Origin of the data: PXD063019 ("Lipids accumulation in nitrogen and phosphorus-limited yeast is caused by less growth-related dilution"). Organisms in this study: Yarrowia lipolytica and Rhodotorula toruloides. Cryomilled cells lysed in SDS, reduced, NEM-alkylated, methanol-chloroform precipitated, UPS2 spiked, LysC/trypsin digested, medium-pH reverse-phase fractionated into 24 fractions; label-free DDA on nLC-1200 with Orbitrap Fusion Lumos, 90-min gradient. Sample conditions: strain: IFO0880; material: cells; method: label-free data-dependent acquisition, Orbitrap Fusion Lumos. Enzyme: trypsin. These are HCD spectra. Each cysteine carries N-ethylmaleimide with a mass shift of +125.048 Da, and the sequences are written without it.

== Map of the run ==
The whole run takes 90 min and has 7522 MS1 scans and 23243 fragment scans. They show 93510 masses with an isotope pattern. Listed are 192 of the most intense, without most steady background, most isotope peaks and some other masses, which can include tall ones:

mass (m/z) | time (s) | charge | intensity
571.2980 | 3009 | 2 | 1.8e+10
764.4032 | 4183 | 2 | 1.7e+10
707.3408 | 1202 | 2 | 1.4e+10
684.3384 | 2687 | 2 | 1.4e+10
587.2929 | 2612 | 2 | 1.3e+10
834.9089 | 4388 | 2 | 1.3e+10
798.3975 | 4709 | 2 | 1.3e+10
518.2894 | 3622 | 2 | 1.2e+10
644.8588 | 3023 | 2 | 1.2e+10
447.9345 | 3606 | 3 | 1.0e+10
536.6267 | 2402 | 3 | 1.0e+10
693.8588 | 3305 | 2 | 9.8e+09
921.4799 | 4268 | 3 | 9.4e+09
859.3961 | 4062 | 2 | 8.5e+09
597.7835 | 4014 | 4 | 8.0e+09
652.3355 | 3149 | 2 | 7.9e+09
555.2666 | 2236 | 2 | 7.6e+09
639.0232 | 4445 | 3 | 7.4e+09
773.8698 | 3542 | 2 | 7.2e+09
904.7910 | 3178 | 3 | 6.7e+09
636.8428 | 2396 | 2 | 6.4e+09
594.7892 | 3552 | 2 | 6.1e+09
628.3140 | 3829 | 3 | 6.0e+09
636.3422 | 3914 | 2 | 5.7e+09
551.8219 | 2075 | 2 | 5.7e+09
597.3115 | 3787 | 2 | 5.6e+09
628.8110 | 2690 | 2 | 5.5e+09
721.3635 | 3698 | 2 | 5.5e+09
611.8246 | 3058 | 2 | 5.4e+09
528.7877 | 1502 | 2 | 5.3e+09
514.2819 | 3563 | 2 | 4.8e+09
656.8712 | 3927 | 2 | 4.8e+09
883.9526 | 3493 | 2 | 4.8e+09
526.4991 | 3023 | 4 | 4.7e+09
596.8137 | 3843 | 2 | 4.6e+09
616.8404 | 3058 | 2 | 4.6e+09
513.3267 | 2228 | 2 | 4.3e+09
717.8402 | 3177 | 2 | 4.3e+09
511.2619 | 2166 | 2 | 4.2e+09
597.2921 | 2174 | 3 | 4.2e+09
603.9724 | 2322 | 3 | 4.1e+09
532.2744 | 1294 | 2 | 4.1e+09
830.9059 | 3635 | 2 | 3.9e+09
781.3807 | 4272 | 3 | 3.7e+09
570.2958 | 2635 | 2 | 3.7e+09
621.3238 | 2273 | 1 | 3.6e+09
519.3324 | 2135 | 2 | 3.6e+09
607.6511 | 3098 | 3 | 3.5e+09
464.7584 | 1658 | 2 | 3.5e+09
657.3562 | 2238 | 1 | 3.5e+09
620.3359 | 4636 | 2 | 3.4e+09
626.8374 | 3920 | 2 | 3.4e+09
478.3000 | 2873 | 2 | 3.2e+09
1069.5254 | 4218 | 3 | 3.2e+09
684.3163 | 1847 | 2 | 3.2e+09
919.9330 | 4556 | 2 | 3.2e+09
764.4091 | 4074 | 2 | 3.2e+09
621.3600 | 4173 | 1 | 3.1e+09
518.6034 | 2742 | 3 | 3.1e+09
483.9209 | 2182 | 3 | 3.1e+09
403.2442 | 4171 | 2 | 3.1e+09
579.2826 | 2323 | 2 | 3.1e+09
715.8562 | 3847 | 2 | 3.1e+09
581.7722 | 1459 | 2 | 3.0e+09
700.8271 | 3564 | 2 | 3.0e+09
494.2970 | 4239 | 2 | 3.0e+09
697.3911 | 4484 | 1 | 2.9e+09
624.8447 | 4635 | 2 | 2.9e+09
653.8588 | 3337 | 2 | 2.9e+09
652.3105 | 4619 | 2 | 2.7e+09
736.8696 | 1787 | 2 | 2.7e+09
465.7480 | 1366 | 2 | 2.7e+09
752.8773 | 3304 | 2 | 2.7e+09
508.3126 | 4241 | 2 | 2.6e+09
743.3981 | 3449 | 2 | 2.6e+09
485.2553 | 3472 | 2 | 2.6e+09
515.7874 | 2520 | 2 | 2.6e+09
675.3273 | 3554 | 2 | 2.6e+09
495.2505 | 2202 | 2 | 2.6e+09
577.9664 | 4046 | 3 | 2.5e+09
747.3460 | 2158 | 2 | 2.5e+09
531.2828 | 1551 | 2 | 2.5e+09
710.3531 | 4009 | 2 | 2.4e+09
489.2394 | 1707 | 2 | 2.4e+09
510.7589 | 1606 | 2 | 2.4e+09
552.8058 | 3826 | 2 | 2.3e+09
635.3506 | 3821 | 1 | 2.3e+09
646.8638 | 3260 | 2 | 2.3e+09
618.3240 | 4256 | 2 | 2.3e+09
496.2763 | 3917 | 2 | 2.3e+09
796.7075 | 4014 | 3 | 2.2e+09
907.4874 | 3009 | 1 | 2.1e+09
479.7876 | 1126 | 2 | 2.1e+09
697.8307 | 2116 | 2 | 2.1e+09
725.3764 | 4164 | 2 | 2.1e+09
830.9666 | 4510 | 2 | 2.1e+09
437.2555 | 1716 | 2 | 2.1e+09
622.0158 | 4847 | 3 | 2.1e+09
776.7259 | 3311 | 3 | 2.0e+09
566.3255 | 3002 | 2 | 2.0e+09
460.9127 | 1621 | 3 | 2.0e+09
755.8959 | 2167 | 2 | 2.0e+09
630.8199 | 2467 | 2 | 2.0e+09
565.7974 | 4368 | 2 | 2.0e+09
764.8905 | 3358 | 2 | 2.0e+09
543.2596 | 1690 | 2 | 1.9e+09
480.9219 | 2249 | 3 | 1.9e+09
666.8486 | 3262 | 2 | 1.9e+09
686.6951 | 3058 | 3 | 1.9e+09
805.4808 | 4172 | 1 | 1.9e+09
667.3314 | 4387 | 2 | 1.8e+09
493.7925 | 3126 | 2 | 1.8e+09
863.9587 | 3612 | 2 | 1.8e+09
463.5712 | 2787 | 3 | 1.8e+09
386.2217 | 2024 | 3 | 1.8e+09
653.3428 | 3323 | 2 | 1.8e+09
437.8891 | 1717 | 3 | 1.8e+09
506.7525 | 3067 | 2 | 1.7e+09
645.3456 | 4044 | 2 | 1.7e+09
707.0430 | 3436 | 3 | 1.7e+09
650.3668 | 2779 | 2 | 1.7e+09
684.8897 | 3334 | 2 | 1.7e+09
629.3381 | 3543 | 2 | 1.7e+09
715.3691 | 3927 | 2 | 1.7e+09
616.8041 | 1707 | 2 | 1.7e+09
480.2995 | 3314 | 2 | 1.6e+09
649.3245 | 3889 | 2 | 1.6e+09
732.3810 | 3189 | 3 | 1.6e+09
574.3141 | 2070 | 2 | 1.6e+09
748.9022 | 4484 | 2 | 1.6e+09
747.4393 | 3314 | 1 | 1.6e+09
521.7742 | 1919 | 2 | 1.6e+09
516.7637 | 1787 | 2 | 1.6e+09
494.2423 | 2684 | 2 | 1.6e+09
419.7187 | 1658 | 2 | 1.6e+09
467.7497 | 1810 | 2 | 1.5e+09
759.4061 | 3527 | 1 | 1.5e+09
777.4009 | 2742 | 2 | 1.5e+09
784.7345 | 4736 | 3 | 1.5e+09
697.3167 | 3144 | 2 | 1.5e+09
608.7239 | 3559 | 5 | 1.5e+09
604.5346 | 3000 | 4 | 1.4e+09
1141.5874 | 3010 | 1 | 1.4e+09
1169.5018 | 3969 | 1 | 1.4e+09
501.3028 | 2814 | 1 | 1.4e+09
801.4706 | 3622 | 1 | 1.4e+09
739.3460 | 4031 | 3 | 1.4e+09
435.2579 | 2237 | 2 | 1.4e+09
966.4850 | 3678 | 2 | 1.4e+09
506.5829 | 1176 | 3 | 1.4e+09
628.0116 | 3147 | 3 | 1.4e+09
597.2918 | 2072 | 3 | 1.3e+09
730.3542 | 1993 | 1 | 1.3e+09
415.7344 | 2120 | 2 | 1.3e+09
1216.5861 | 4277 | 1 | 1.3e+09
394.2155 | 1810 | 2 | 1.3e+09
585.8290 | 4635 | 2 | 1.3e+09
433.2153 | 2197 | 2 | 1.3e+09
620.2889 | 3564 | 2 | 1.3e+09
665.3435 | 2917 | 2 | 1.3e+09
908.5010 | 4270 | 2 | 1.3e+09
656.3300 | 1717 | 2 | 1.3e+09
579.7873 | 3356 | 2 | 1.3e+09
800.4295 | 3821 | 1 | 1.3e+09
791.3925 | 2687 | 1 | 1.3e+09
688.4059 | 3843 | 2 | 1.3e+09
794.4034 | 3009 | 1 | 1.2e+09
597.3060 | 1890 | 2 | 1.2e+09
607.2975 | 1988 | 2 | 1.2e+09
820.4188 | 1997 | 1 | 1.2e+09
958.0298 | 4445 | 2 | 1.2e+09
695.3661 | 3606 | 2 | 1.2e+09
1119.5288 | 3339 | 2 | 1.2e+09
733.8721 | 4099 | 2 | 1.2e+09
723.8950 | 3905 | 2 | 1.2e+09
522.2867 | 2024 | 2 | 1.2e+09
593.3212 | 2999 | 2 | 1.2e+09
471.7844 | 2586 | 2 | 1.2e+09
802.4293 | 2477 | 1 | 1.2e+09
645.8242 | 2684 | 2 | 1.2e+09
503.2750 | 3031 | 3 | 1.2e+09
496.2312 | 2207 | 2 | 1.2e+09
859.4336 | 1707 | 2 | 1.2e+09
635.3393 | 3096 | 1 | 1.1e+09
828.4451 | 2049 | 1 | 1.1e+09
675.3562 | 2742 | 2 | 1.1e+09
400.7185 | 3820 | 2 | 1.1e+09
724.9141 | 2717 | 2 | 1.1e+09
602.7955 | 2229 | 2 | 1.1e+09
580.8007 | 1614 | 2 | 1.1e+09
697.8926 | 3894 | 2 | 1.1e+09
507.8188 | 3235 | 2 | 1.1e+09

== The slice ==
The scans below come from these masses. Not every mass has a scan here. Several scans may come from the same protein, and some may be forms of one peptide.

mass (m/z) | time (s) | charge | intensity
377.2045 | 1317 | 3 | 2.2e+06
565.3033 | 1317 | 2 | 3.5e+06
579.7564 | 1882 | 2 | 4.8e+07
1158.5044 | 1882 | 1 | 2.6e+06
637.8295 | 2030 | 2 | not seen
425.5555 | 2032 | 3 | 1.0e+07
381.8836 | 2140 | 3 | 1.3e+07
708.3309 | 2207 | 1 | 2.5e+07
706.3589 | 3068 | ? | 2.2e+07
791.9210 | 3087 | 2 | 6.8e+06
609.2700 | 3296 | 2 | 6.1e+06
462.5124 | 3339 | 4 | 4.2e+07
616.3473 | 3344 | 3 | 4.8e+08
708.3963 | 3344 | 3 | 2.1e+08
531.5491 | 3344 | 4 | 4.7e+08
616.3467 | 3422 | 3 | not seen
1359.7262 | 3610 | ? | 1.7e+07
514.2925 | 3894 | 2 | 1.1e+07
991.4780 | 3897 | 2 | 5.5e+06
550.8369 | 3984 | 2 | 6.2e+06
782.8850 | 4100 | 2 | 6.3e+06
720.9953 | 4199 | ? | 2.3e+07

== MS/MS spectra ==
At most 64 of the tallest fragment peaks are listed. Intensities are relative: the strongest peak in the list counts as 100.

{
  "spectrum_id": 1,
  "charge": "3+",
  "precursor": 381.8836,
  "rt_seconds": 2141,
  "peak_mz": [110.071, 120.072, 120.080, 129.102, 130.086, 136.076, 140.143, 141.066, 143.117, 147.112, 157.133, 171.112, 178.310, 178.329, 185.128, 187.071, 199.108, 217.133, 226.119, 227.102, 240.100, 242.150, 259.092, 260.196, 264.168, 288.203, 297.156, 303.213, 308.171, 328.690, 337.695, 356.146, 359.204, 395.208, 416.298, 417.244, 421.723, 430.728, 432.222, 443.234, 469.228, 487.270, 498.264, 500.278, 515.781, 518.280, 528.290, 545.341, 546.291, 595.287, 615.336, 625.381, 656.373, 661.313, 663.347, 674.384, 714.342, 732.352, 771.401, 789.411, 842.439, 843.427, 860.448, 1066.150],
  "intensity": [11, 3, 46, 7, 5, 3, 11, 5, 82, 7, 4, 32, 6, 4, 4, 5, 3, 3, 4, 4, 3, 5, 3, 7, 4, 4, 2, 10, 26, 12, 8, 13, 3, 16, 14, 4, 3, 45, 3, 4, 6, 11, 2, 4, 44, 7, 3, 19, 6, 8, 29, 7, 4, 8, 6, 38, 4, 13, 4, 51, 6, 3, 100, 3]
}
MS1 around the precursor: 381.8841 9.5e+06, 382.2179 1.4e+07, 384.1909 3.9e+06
Leading candidate: LGIADEEIRK
Confidence: 99%
Runners-up: nothing close
Source protein: Uncharacterized protein (FGENESH: predicted gene_1.79, A0A0K3C5V5)
Matched peaks:
860.448	y(7)
143.117	a(2)
789.411	y(6)
430.728	y(7)++
515.781	y(9)++
674.384	y(5)
171.112	b(2)
545.341	y(4)
395.208	y(6)++
416.298	y(3)
328.690	y(5)-H2O++
487.270	y(8)++
303.213	y(2)
337.695	y(5)++
147.112	y(1)
129.102	y(1)-H2O
842.439	y(7)-H2O
242.150	internal GIA
187.071	internal AD
130.086	y(1)-NH3
185.128	internal IA
656.373	y(5)-H2O
157.133	internal IA-CO
771.401	y(6)-H2O
264.168	y(4)-H2O++
843.427	y(7)-NH3
259.092	internal EE
421.723	y(7)-H2O++

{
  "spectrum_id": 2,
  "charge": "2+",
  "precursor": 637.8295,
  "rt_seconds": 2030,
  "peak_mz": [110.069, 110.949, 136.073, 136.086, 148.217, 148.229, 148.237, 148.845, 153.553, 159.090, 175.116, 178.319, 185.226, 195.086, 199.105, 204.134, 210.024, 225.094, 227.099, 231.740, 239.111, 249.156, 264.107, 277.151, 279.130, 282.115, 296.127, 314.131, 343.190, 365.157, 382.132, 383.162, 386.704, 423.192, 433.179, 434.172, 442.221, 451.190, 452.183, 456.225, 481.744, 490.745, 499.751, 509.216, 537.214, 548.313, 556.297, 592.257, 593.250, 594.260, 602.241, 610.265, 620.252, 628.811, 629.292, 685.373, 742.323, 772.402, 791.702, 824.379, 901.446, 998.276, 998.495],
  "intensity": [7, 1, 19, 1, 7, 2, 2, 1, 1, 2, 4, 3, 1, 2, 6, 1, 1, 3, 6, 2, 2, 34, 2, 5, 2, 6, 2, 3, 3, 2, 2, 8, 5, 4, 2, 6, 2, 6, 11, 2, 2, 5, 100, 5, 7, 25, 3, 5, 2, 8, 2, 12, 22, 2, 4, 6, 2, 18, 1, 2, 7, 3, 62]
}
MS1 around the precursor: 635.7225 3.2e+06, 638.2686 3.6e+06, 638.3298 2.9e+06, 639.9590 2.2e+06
Leading candidate: YIPESHPYIR
Confidence: 99%
Runners-up: nothing close
Source protein: Large ribosomal subunit protein mL49 (FGENESH: predicted gene_5.100, A0A0K3CAB0)
Matched peaks:
499.751	y(8)++
998.495	y(8)
249.156	a(2)
548.313	y(4)
136.073	immonium Y
772.402	y(6)
901.446	y(7)
110.069	immonium H
685.373	y(5)
199.105	internal PE-CO
451.190	internal PESH
227.099	internal PE
386.704	y(6)++
277.151	b(2)
490.745	y(8)-H2O++
175.116	y(1)
225.094	internal SH
343.190	y(5)++
556.297	y(9)++
314.131	internal PES
442.221	y(7)-H2O++
824.379	b(7)
628.811	p-H2O++

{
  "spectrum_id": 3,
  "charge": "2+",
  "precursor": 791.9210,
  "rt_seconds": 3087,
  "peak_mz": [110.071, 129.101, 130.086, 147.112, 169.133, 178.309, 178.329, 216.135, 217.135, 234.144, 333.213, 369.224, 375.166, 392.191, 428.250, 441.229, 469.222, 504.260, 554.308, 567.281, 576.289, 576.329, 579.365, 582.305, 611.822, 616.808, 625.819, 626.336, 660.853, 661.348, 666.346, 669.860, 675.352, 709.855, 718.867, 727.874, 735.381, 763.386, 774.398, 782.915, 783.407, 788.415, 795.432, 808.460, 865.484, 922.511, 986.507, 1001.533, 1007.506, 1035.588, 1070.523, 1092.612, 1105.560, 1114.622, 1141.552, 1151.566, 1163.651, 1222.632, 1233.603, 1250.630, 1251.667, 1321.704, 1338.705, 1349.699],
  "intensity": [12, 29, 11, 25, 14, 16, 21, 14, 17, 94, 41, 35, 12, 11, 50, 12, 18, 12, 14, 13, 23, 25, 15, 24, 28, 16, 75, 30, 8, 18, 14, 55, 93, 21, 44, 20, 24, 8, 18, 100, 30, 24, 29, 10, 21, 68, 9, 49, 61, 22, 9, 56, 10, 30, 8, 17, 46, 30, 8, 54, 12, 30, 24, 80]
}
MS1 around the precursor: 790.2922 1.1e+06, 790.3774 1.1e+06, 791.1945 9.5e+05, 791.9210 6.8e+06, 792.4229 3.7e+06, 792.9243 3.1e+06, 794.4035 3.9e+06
Leading candidate: YGAGAAGLGGTGAPLPPR
Confidence: 90%
Runners-up: nothing close
Source protein: Uncharacterized protein (FGENESH: predicted gene_13.44, A0A0K3CN05)
Matched peaks:
782.915	p-H2O++
922.511	y(10)
1092.612	y(12)
1163.651	y(13)
369.224	y(3)
783.407	p-NH3++
1035.588	y(11)
865.484	y(9)
579.365	y(5)
808.460	y(8)

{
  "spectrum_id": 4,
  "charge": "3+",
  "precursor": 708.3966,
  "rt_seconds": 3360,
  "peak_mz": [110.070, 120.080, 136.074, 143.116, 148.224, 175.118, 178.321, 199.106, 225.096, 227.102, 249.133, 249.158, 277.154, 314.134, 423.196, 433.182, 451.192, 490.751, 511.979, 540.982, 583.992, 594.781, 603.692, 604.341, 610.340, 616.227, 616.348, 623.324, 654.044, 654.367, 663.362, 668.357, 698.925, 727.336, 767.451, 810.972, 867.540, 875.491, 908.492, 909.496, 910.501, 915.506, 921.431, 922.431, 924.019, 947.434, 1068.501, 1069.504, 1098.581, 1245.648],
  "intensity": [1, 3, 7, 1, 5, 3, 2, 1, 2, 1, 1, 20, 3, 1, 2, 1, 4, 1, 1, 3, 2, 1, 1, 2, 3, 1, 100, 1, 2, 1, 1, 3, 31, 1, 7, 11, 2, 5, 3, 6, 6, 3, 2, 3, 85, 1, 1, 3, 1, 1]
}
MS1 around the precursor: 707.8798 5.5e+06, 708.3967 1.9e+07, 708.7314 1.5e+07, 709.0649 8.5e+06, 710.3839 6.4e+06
Compared with scan 2, the neutral mass is about 848.52 Da heavier. The peaks in common include that scan's b(2) and y(1). Moved by the same mass, divided by the ion's charge: scan 2's y(5)++ to 767.451 (y(14)++ here), y(6)++ to 810.972 (y(15)++ here), y(8)++ to 924.019 (y(17)++ here).
Leading candidate: YIPESHPYIRPAAGALVLR
Confidence: 90%
Runners-up: nothing close
Source protein: Large ribosomal subunit protein mL49 (FGENESH: predicted gene_5.100, A0A0K3CAB0)
Matched peaks:
616.348	y(17)+++
924.019	y(17)++
698.925	y(13)++
249.158	a(2)
810.972	y(15)++
136.074	immonium Y
767.451	y(14)++
909.496	b(17)-H2O++
875.491	y(16)++
451.192	internal PESH
277.154	b(2)
915.506	y(17)-NH3++
175.118	y(1)
654.044	y(18)+++
225.096	internal SH
867.540	y(9)
583.992	y(16)+++
314.134	internal PES
227.102	internal PE
110.070	immonium H
727.336	b(6)
199.106	internal PE-CO

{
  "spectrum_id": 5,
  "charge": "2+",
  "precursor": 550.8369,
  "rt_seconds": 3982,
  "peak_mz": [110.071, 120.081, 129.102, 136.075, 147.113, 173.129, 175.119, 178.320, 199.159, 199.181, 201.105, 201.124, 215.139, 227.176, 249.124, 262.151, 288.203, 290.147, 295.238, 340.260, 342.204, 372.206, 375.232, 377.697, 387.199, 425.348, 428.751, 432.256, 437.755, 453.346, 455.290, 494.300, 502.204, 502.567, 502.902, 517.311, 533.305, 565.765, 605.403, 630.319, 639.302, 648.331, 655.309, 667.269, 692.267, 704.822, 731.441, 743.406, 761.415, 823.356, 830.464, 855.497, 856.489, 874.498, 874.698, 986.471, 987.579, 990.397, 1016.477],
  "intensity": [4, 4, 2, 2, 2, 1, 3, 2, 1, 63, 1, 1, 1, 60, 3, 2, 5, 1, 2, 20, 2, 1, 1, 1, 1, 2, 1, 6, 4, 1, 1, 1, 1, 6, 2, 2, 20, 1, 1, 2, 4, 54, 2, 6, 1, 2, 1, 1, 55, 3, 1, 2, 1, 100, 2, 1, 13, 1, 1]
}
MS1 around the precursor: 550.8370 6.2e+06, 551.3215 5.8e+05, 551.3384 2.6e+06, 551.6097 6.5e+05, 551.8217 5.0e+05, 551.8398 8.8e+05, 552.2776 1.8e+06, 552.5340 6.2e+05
Leading candidate: ILLIDTGISR
Confidence: 99%
Runners-up: nothing close
Source protein: Metallo-dependent phosphatase-like protein (FGENESH: predicted gene_1.708, A0A0K3C8B7)
Matched peaks:
874.498	y(8)
199.181	a(2)
227.176	b(2)
761.415	y(7)
648.331	y(6)
340.260	b(3)
533.305	y(5)
987.579	y(9)
432.256	y(4)
437.755	y(8)++
175.119	y(1)
630.319	y(6)-H2O
425.348	a(4)
262.151	y(2)
342.204	internal LID
453.346	b(4)
428.751	y(8)-H2O++
856.489	y(8)-H2O
743.406	y(7)-H2O
173.129	internal IS-CO
455.290	internal LLID
372.206	y(7)-H2O++
201.124	internal IS
375.232	y(3)
494.300	y(9)++

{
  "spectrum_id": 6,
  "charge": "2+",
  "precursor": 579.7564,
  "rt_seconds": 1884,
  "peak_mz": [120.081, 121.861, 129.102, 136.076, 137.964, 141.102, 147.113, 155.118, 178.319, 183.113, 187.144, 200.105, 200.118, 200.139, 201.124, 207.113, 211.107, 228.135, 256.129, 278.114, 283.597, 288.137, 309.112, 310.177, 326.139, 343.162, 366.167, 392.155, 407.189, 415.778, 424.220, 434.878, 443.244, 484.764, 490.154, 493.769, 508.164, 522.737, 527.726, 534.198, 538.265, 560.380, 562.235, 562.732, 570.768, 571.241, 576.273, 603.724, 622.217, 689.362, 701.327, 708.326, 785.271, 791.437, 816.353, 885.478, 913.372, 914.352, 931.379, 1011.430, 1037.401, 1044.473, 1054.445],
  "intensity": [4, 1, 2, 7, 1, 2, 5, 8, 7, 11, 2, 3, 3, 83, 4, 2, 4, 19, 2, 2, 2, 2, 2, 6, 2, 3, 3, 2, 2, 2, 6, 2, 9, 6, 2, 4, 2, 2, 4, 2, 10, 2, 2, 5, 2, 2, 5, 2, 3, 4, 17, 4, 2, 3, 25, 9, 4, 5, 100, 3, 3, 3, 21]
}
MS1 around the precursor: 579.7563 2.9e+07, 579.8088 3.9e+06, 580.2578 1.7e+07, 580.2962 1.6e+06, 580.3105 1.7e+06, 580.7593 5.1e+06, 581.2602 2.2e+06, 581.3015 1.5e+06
Leading candidate: NLDDYNNYK
Confidence: 99%
Runners-up: nothing close
Source protein: RHTO0S27e01574g1_1 (RHTO0S_27e01574g, A0A061BHT4)
Matched peaks:
931.379	y(7)
200.139	a(2)
816.353	y(6)
228.135	b(2)
701.327	y(5)
538.265	y(4)
136.076	immonium Y
424.220	y(3)
310.177	y(2)
147.113	y(1)
914.352	y(7)-NH3
211.107	b(2)-NH3
913.372	y(7)-H2O
1044.473	y(8)
343.162	b(3)
571.241	p-NH3++
522.737	y(8)++
407.189	y(3)-NH3
326.139	b(3)-NH3
129.102	y(1)-H2O
278.114	internal YN
392.155	internal YNN

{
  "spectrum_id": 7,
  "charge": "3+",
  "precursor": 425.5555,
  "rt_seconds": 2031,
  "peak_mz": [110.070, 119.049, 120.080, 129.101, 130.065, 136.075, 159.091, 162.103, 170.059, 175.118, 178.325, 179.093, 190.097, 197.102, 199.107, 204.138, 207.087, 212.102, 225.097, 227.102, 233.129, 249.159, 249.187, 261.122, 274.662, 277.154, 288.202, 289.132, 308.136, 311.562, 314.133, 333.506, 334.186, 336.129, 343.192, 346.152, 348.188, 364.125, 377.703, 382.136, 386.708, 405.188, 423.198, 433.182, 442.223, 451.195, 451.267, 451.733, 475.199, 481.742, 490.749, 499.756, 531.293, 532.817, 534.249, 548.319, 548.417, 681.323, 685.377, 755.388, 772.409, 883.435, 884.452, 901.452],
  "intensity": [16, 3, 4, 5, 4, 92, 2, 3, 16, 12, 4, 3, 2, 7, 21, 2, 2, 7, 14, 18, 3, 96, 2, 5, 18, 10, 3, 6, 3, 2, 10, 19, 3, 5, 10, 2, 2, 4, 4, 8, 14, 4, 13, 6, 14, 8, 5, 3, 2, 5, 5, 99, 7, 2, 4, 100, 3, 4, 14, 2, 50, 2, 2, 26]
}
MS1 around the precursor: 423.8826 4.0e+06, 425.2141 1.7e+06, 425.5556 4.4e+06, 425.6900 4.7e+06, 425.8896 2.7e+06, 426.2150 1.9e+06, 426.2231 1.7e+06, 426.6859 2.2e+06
The same neutral mass as scan 2, at another charge and at about the same time. Recurring here: that scan's y(1), y(4), y(5), y(5)++, y(6), y(6)++, y(7) and y(8)++.
Leading candidate: YIPESHPYIR
Confidence: 99%
Runners-up: nothing close
Source protein: Large ribosomal subunit protein mL49 (FGENESH: predicted gene_5.100, A0A0K3CAB0)
Matched peaks:
548.319	y(4)
499.756	y(8)++
249.159	a(2)
136.075	immonium Y
772.409	y(6)
901.452	y(7)
199.107	internal PE-CO
333.506	y(8)+++
227.102	internal PE
274.662	y(4)++
110.070	immonium H
225.097	internal SH
685.377	y(5)
386.708	y(6)++
442.223	y(7)-H2O++
175.118	y(1)
314.133	internal PES
343.192	y(5)++
277.154	b(2)
451.195	internal PESH
197.102	internal SH-CO
531.293	y(4)-NH3
261.122	internal PY
490.749	y(8)-H2O++
451.267	y(3)
377.703	y(6)-H2O++
233.129	internal PY-CO
288.202	y(2)
883.435	y(7)-H2O
207.087	internal SH-H2O
755.388	y(6)-NH3

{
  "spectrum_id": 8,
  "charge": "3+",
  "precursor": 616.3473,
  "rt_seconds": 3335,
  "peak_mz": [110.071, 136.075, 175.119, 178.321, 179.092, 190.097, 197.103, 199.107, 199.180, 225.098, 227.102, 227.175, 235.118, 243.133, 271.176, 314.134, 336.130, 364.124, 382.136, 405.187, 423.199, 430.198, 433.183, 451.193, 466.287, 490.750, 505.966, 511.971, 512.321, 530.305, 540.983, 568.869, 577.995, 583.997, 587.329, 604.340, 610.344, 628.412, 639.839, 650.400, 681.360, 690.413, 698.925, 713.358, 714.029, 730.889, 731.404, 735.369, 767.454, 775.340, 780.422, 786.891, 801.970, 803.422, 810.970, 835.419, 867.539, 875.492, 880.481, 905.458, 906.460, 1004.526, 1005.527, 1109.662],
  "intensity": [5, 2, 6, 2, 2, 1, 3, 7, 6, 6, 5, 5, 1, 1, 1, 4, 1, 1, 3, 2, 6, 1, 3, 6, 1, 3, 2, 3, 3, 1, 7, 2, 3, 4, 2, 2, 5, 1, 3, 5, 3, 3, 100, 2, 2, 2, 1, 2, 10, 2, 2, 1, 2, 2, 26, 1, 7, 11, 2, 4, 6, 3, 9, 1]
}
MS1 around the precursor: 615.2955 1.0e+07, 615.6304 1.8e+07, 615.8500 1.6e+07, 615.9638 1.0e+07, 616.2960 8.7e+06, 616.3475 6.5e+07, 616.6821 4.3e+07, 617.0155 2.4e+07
Relative to scan 4, the neutral mass is about 276.15 Da lighter. The two peak together, so the shorter may have broken off the longer in the ion source. Recurring here: that scan's y(1), y(9), y(13)++, y(14)++, y(15)++, y(16)++ and y(16)+++. Moved by the same mass: scan 4's b(6) to 451.193 (b(4) here).
Leading candidate: PESHPYIRPAAGALVLR
Confidence: 99%
Runners-up: nothing close
Source protein: Large ribosomal subunit protein mL49 (FGENESH: predicted gene_5.100, A0A0K3CAB0)
Matched peaks:
698.925	y(13)++
810.970	y(15)++
875.492	y(16)++
767.454	y(14)++
540.983	y(15)+++
199.107	a(2)
867.539	y(9)
451.193	b(4)
423.199	a(4)
175.119	y(1)
225.098	internal SH
227.102	b(2)
110.071	immonium H
650.400	y(12)++
610.344	p-H2O+++
314.134	b(3)
583.997	y(16)+++
197.103	internal SH-CO
690.413	y(13)-NH3++
512.321	y(10)++
511.971	y(14)+++
490.750	b(8)++
433.183	b(4)-H2O
801.970	y(15)-H2O++
730.889	b(14)++
136.075	immonium Y
780.422	b(15)++
568.869	y(11)++
271.176	y(2)-NH3
628.412	y(6)
530.305	internal PYIR
235.118	internal HP

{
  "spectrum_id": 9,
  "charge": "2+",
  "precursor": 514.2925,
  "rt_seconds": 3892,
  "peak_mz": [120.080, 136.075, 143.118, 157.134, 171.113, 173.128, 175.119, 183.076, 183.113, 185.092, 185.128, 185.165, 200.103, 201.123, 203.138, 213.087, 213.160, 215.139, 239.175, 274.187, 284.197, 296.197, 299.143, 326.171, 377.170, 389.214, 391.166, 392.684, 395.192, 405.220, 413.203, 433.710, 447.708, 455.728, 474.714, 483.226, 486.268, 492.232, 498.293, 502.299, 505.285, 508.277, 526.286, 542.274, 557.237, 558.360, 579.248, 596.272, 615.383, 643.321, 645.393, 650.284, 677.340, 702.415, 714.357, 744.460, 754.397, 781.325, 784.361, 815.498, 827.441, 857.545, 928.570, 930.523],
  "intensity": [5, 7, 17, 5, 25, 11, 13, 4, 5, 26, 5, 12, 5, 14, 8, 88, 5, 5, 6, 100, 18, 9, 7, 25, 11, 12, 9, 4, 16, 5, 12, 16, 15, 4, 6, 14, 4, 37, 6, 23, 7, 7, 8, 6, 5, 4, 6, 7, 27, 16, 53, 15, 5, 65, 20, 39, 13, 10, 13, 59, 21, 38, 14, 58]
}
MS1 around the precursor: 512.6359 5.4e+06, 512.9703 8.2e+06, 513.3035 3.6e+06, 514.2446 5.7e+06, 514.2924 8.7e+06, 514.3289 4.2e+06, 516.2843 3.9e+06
Leading candidate: PDLSLIDVR
Confidence: 99%
Runners-up: nothing close
Source protein: Uncharacterized protein (AAT19DRAFT_11323, A0A2S9ZXV3)
Matched peaks:
274.187	y(2)
213.087	b(2)
702.415	y(6)
815.498	y(7)
930.523	y(8)
615.383	y(5)
185.092	a(2)
326.171	b(3)
502.299	y(4)
395.192	b(4)-H2O
201.123	internal LS
754.397	b(7)
175.119	y(1)
389.214	y(3)
413.203	b(4)
173.128	internal LS-CO
526.286	b(5)
505.285	p-H2O++
508.277	b(5)-H2O
498.293	a(5)
183.113	internal LS-H2O

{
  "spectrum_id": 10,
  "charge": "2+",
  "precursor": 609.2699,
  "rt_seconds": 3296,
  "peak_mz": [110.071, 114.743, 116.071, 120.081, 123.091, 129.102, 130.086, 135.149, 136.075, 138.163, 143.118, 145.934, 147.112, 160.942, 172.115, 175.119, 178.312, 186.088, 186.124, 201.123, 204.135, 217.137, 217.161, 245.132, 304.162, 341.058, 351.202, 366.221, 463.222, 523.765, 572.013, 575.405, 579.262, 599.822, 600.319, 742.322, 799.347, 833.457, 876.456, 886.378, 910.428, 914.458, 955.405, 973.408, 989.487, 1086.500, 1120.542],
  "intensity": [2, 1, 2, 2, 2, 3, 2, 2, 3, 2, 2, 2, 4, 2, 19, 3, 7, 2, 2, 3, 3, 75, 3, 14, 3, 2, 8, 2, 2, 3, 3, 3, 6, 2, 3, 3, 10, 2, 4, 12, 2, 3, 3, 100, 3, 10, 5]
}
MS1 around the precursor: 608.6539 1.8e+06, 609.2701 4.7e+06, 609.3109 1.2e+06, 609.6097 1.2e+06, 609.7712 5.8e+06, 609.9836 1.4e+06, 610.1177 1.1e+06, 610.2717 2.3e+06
Leading candidate: MISSGYCFGK
Confidence: 99%
Runners-up: nothing close
Source protein: FGENESH: predicted gene_10.142 protein (FGENESH: predicted gene_10.142, A0A0K3CIG3)
Matched peaks:
973.408	y(8)
217.137	a(2)
245.132	b(2)
886.378	y(7)
799.347	y(6)
1086.500	y(9)
351.202	y(3)
579.262	y(4)
147.112	y(1)
955.405	y(8)-H2O
129.102	y(1)-H2O
742.322	y(5)
136.075	immonium Y
201.123	internal IS
204.135	y(2)
186.124	y(2)-H2O
120.081	immonium F
130.086	y(1)-NH3

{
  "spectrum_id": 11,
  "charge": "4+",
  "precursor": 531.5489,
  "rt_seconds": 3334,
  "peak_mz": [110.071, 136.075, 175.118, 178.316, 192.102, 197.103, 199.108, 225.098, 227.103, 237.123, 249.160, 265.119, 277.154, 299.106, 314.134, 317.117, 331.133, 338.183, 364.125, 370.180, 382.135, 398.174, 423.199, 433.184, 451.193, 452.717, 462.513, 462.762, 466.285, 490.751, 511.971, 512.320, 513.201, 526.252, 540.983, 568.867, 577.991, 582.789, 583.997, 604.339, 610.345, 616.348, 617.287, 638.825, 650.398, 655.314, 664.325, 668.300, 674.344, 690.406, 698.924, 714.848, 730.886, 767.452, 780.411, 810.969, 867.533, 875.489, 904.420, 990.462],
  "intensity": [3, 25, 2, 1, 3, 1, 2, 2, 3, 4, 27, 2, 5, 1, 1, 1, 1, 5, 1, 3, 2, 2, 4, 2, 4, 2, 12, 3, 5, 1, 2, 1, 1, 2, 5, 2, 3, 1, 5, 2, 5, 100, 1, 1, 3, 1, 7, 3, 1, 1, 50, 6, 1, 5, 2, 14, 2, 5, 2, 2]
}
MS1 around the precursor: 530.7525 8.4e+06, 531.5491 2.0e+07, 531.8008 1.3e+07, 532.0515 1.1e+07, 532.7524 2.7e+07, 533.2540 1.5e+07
The same neutral mass as scan 4, at another charge and at about the same time. Recurring here: that scan's y(1), y(9), y(13)++, y(14)++, y(15)++, y(16)++, y(16)+++ and y(17)+++.
Leading candidate: YIPESHPYIRPAAGALVLR
Confidence: 99%
Runners-up: nothing close
Source protein: Large ribosomal subunit protein mL49 (FGENESH: predicted gene_5.100, A0A0K3CAB0)
Matched peaks:
616.348	y(17)+++
698.924	y(13)++
249.160	a(2)
136.075	immonium Y
810.969	y(15)++
462.513	y(17)++++
466.285	y(13)+++
540.983	y(15)+++
277.154	b(2)
583.997	y(16)+++
767.452	y(14)++
875.489	y(16)++
451.193	internal PESH
650.398	y(12)++
462.762	y(17)++++ M+1
227.103	internal PE
110.071	immonium H
511.971	y(14)+++
225.098	internal SH
199.108	internal PE-CO
867.533	y(9)
568.867	y(11)++
175.118	y(1)
314.134	internal PES
197.103	internal SH-CO
690.406	y(13)-NH3++
512.320	y(10)++

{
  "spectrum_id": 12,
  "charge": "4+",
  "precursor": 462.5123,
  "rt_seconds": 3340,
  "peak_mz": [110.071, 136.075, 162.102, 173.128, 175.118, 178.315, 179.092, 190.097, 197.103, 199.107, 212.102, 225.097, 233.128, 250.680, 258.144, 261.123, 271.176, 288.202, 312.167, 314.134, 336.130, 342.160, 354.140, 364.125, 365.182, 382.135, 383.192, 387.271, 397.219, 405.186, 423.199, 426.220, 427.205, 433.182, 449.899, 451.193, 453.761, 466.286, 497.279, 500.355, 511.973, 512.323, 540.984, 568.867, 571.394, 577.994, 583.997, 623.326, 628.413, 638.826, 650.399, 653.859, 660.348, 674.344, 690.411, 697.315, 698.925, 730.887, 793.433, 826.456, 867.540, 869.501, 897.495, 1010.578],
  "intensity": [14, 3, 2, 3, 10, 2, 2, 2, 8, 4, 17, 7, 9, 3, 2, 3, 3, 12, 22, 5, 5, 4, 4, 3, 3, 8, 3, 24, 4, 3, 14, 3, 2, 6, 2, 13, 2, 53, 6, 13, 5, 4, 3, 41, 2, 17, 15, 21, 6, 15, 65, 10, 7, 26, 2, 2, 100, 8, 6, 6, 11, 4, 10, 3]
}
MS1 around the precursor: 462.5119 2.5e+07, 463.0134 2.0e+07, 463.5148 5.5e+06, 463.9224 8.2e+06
The same neutral mass as scan 8, in a different charge state and at about the same time. Recurring here: that scan's y(9), y(10)++, y(11)++, y(12)++, y(13)++, y(14)+++, y(15)+++ and y(16)+++.
Leading candidate: PESHPYIRPAAGALVLR
Confidence: 99%
Runners-up: nothing close
Source protein: Large ribosomal subunit protein mL49 (FGENESH: predicted gene_5.100, A0A0K3CAB0)
Matched peaks:
698.925	y(13)++
650.399	y(12)++
466.286	y(13)+++
568.867	y(11)++
674.344	b(13)++
387.271	y(3)
583.997	y(16)+++
638.826	b(12)++
110.071	immonium H
423.199	a(4)
451.193	b(4)
500.355	y(4)
288.202	y(2)
867.540	y(9)
175.118	y(1)
233.128	internal PY-CO
730.887	b(14)++
197.103	internal SH-CO
225.097	internal SH
628.413	y(6)
433.182	b(4)-H2O
336.130	internal ESH-H2O
511.973	y(14)+++
314.134	b(3)
512.323	y(10)++
199.107	a(2)
354.140	internal ESH
271.176	y(2)-NH3
540.984	y(15)+++
250.680	y(4)++
426.220	b(12)+++
136.075	immonium Y
261.123	internal PY
449.899	b(13)+++
690.411	y(13)-NH3++
571.394	y(5)

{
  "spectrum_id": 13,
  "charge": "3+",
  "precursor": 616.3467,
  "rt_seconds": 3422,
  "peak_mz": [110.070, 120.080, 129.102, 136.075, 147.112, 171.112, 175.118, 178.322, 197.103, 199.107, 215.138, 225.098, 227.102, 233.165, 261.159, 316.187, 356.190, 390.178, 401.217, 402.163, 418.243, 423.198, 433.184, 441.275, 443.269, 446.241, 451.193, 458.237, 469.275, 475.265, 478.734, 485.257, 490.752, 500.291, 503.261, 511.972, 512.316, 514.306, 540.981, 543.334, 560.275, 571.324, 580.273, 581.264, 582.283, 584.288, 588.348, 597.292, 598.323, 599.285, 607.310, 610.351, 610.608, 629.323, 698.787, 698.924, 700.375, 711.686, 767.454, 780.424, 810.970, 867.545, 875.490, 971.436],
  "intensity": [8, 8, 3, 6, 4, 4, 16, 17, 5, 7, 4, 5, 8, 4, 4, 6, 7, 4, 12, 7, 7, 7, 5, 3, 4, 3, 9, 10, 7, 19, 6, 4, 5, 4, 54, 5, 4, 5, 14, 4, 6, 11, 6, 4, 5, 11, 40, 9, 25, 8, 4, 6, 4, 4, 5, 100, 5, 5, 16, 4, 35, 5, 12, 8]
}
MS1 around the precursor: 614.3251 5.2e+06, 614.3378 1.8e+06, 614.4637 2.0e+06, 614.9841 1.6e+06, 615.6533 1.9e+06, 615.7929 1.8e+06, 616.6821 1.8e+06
The same precursor as scan 8. Shared peaks include scan 8's y(1), y(9), y(13)++, y(14)++, y(14)+++, y(15)++, y(15)+++ and y(16)++.
Leading candidate: PESHPYIRPAAGALVLR
Confidence: 99%
Runners-up: nothing close
Source protein: Large ribosomal subunit protein mL49 (FGENESH: predicted gene_5.100, A0A0K3CAB0)
Matched peaks:
698.924	y(13)++
810.970	y(15)++
767.454	y(14)++
175.118	y(1)
540.981	y(15)+++
875.490	y(16)++
451.193	b(4)
110.070	immonium H
227.102	b(2)
199.107	a(2)
423.198	a(4)
136.075	immonium Y
610.351	p-H2O+++
511.972	y(14)+++
433.184	b(4)-H2O
490.752	b(8)++
867.545	y(9)
780.424	b(15)++

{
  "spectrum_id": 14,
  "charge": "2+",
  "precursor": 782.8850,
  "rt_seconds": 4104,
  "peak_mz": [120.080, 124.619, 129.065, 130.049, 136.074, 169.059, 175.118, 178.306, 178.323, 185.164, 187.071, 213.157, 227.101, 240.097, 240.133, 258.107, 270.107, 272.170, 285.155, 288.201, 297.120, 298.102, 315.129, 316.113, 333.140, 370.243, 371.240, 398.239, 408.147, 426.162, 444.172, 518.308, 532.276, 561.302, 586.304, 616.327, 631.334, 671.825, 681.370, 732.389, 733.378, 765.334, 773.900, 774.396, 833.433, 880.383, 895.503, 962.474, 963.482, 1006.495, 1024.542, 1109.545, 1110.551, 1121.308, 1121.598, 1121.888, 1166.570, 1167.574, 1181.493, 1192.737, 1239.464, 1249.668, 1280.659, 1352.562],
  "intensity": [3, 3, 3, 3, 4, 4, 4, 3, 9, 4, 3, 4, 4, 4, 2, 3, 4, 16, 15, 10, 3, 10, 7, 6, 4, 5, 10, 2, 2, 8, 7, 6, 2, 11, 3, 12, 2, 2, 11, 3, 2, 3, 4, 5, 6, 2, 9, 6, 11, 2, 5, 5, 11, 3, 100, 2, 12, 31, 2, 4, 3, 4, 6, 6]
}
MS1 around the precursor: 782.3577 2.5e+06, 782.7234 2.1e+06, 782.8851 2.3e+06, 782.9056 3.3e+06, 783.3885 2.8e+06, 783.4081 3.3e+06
Leading candidate: EGEQPELTYFVPR
Confidence: 99%
Runners-up: nothing close
Source protein: Large ribosomal subunit protein mL49 (FGENESH: predicted gene_5.100, A0A0K3CAB0) (or a close relative)
Matched peaks:
1121.598	y(9)
272.170	y(2)
616.327	y(10)-H2O++
561.302	y(9)++
681.370	y(5)
298.102	b(3)-H2O
371.240	y(3)
895.503	y(7)
426.162	b(4)-H2O
315.129	internal GEQ
444.172	b(4)
316.113	b(3)
518.308	y(4)
1024.542	y(8)
240.097	internal EQ-H2O
169.059	b(2)-H2O
175.118	y(1)
227.101	internal PE
136.074	immonium Y
297.120	internal GEQ-H2O
765.334	b(7)-H2O
258.107	internal EQ
187.071	b(2)
120.080	immonium F

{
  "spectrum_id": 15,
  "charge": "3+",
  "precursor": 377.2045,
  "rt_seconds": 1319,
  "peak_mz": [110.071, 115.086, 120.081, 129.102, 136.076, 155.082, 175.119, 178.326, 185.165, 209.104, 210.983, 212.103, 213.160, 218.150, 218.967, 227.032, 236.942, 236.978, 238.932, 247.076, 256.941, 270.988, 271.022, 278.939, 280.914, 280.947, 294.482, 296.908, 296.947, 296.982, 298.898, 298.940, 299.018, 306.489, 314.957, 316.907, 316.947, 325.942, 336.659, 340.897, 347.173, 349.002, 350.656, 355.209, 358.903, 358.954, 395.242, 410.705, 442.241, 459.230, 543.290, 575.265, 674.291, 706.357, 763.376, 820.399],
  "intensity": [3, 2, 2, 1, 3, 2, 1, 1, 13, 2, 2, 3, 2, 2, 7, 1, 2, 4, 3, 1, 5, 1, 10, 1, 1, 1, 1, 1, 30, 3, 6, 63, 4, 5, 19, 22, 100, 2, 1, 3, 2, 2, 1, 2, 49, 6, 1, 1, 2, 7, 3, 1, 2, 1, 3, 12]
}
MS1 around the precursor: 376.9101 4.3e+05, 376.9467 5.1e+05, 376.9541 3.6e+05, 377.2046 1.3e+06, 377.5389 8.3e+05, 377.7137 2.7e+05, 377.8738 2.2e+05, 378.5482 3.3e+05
Leading candidate: LVPGGYTSHAK
Confidence: 90%
Runners-up: nothing close
Source protein: Uncharacterized protein (FGENESH: predicted gene_1.79, A0A0K3C5V5)
Matched peaks:
185.165	a(2)
820.399	y(8)
459.230	y(9)++
306.489	y(9)+++
136.076	immonium Y
110.071	immonium H
543.290	y(5)
763.376	y(7)
355.209	y(3)
213.160	b(2)
442.241	y(4)
218.150	y(2)
129.102	y(1)-H2O
706.357	y(6)
410.705	y(8)++

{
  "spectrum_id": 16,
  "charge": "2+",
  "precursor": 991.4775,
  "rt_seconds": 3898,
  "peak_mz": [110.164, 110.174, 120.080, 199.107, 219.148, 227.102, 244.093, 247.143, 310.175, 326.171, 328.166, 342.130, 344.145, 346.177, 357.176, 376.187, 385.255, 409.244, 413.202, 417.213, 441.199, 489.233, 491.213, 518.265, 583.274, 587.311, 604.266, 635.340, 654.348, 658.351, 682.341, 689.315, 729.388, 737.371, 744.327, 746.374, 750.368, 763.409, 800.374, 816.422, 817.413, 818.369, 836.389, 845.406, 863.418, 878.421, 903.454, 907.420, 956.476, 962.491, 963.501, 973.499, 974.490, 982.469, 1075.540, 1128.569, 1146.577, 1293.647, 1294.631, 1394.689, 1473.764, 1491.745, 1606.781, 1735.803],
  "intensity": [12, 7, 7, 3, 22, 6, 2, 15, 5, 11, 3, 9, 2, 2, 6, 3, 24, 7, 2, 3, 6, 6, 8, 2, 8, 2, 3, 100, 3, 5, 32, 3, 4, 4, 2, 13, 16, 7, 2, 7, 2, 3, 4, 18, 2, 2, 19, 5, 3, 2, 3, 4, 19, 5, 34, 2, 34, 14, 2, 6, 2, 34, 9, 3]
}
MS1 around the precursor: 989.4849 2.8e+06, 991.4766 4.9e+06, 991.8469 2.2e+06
Leading candidate: FVEDPTFATASSAASDPLR
Confidence: 99%
Runners-up: nothing close
Source protein: Metallo-dependent phosphatase-like protein (FGENESH: predicted gene_1.708, A0A0K3C8B7)
Matched peaks:
1491.745	y(15)
1146.577	y(12)
1075.540	y(11)
385.255	y(3)
219.148	a(2)
903.454	y(9)
974.490	y(10)
247.143	b(2)
1293.647	y(13)
746.374	y(15)++
326.171	internal DPL
1606.781	y(16)
342.130	internal EDP
491.213	b(4)
120.080	immonium F
816.422	y(8)
441.199	internal VEDP
1394.689	y(14)
658.351	y(6)
907.420	b(8)
982.469	p-H2O++
729.388	y(7)
836.389	b(7)
737.371	y(15)-H2O++
199.107	internal PT
1735.803	y(17)
376.187	b(3)
417.213	internal PTFA
818.369	b(7)-H2O
689.315	b(6)
956.476	y(10)-H2O
328.166	internal PTF-H2O
587.311	y(5)
346.177	internal PTF
344.145	internal VED
413.202	internal SDPL
518.265	internal PTFAT
1128.569	y(12)-H2O

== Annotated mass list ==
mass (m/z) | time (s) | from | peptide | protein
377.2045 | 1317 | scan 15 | LVPGGYTSHAK | Uncharacterized protein (A0A0K3C5V5)
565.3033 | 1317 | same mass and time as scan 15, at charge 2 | LVPGGYTSHAK | Uncharacterized protein (A0A0K3C5V5)
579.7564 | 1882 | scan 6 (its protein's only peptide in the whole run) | NLDDYNNYK | RHTO0S27e01574g1_1 (A0A061BHT4) (rests on one peptide)
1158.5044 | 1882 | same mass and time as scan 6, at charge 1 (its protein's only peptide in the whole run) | NLDDYNNYK | RHTO0S27e01574g1_1 (A0A061BHT4) (rests on one peptide)
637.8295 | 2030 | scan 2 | YIPESHPYIR | Large ribosomal subunit protein mL49 (A0A0K3CAB0)
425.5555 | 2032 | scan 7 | YIPESHPYIR | Large ribosomal subunit protein mL49 (A0A0K3CAB0)
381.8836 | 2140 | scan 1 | LGIADEEIRK | Uncharacterized protein (A0A0K3C5V5)
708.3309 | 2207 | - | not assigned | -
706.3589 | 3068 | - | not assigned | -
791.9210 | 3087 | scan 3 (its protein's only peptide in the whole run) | YGAGAAGLGGTGAPLPPR | Uncharacterized protein (A0A0K3CN05) (rests on one peptide)
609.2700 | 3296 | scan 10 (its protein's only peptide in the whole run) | MISSGYCFGK | FGENESH: predicted gene_10.142 protein (A0A0K3CIG3) (rests on one peptide)
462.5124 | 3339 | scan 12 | PESHPYIRPAAGALVLR | Large ribosomal subunit protein mL49 (A0A0K3CAB0)
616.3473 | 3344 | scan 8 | PESHPYIRPAAGALVLR | Large ribosomal subunit protein mL49 (A0A0K3CAB0)
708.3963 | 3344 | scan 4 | YIPESHPYIRPAAGALVLR | Large ribosomal subunit protein mL49 (A0A0K3CAB0)
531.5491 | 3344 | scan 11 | YIPESHPYIRPAAGALVLR | Large ribosomal subunit protein mL49 (A0A0K3CAB0)
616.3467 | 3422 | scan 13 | PESHPYIRPAAGALVLR | Large ribosomal subunit protein mL49 (A0A0K3CAB0)
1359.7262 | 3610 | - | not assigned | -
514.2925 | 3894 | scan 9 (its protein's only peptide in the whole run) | PDLSLIDVR | Uncharacterized protein (A0A2S9ZXV3) (rests on one peptide)
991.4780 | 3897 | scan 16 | FVEDPTFATASSAASDPLR | Metallo-dependent phosphatase-like protein (A0A0K3C8B7)
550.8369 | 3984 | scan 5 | ILLIDTGISR | Metallo-dependent phosphatase-like protein (A0A0K3C8B7)
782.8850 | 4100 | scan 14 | EGEQPELTYFVPR | Large ribosomal subunit protein mL49 (A0A0K3CAB0) (or a close relative)
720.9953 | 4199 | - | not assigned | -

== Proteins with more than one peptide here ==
- Scans 1 and 15: 2 peptides of Uncharacterized protein (FGENESH: predicted gene_1.79, A0A0K3C5V5). These scans cover residues 58-68 and 80-89 of its 425 residues.
- Scans 2, 4, 7, 8, 11, 12, 13 and 14: 4 peptides of Large ribosomal subunit protein mL49 (FGENESH: predicted gene_5.100, A0A0K3CAB0). These scans cover residues 70-82 and 122-140 of its 156 residues. 1 of the peptides could also come from a close relative.
- Scans 5 and 16: 2 peptides of Metallo-dependent phosphatase-like protein (FGENESH: predicted gene_1.708, A0A0K3C8B7). These scans cover residues 230-248 and 364-373 of its 454 residues.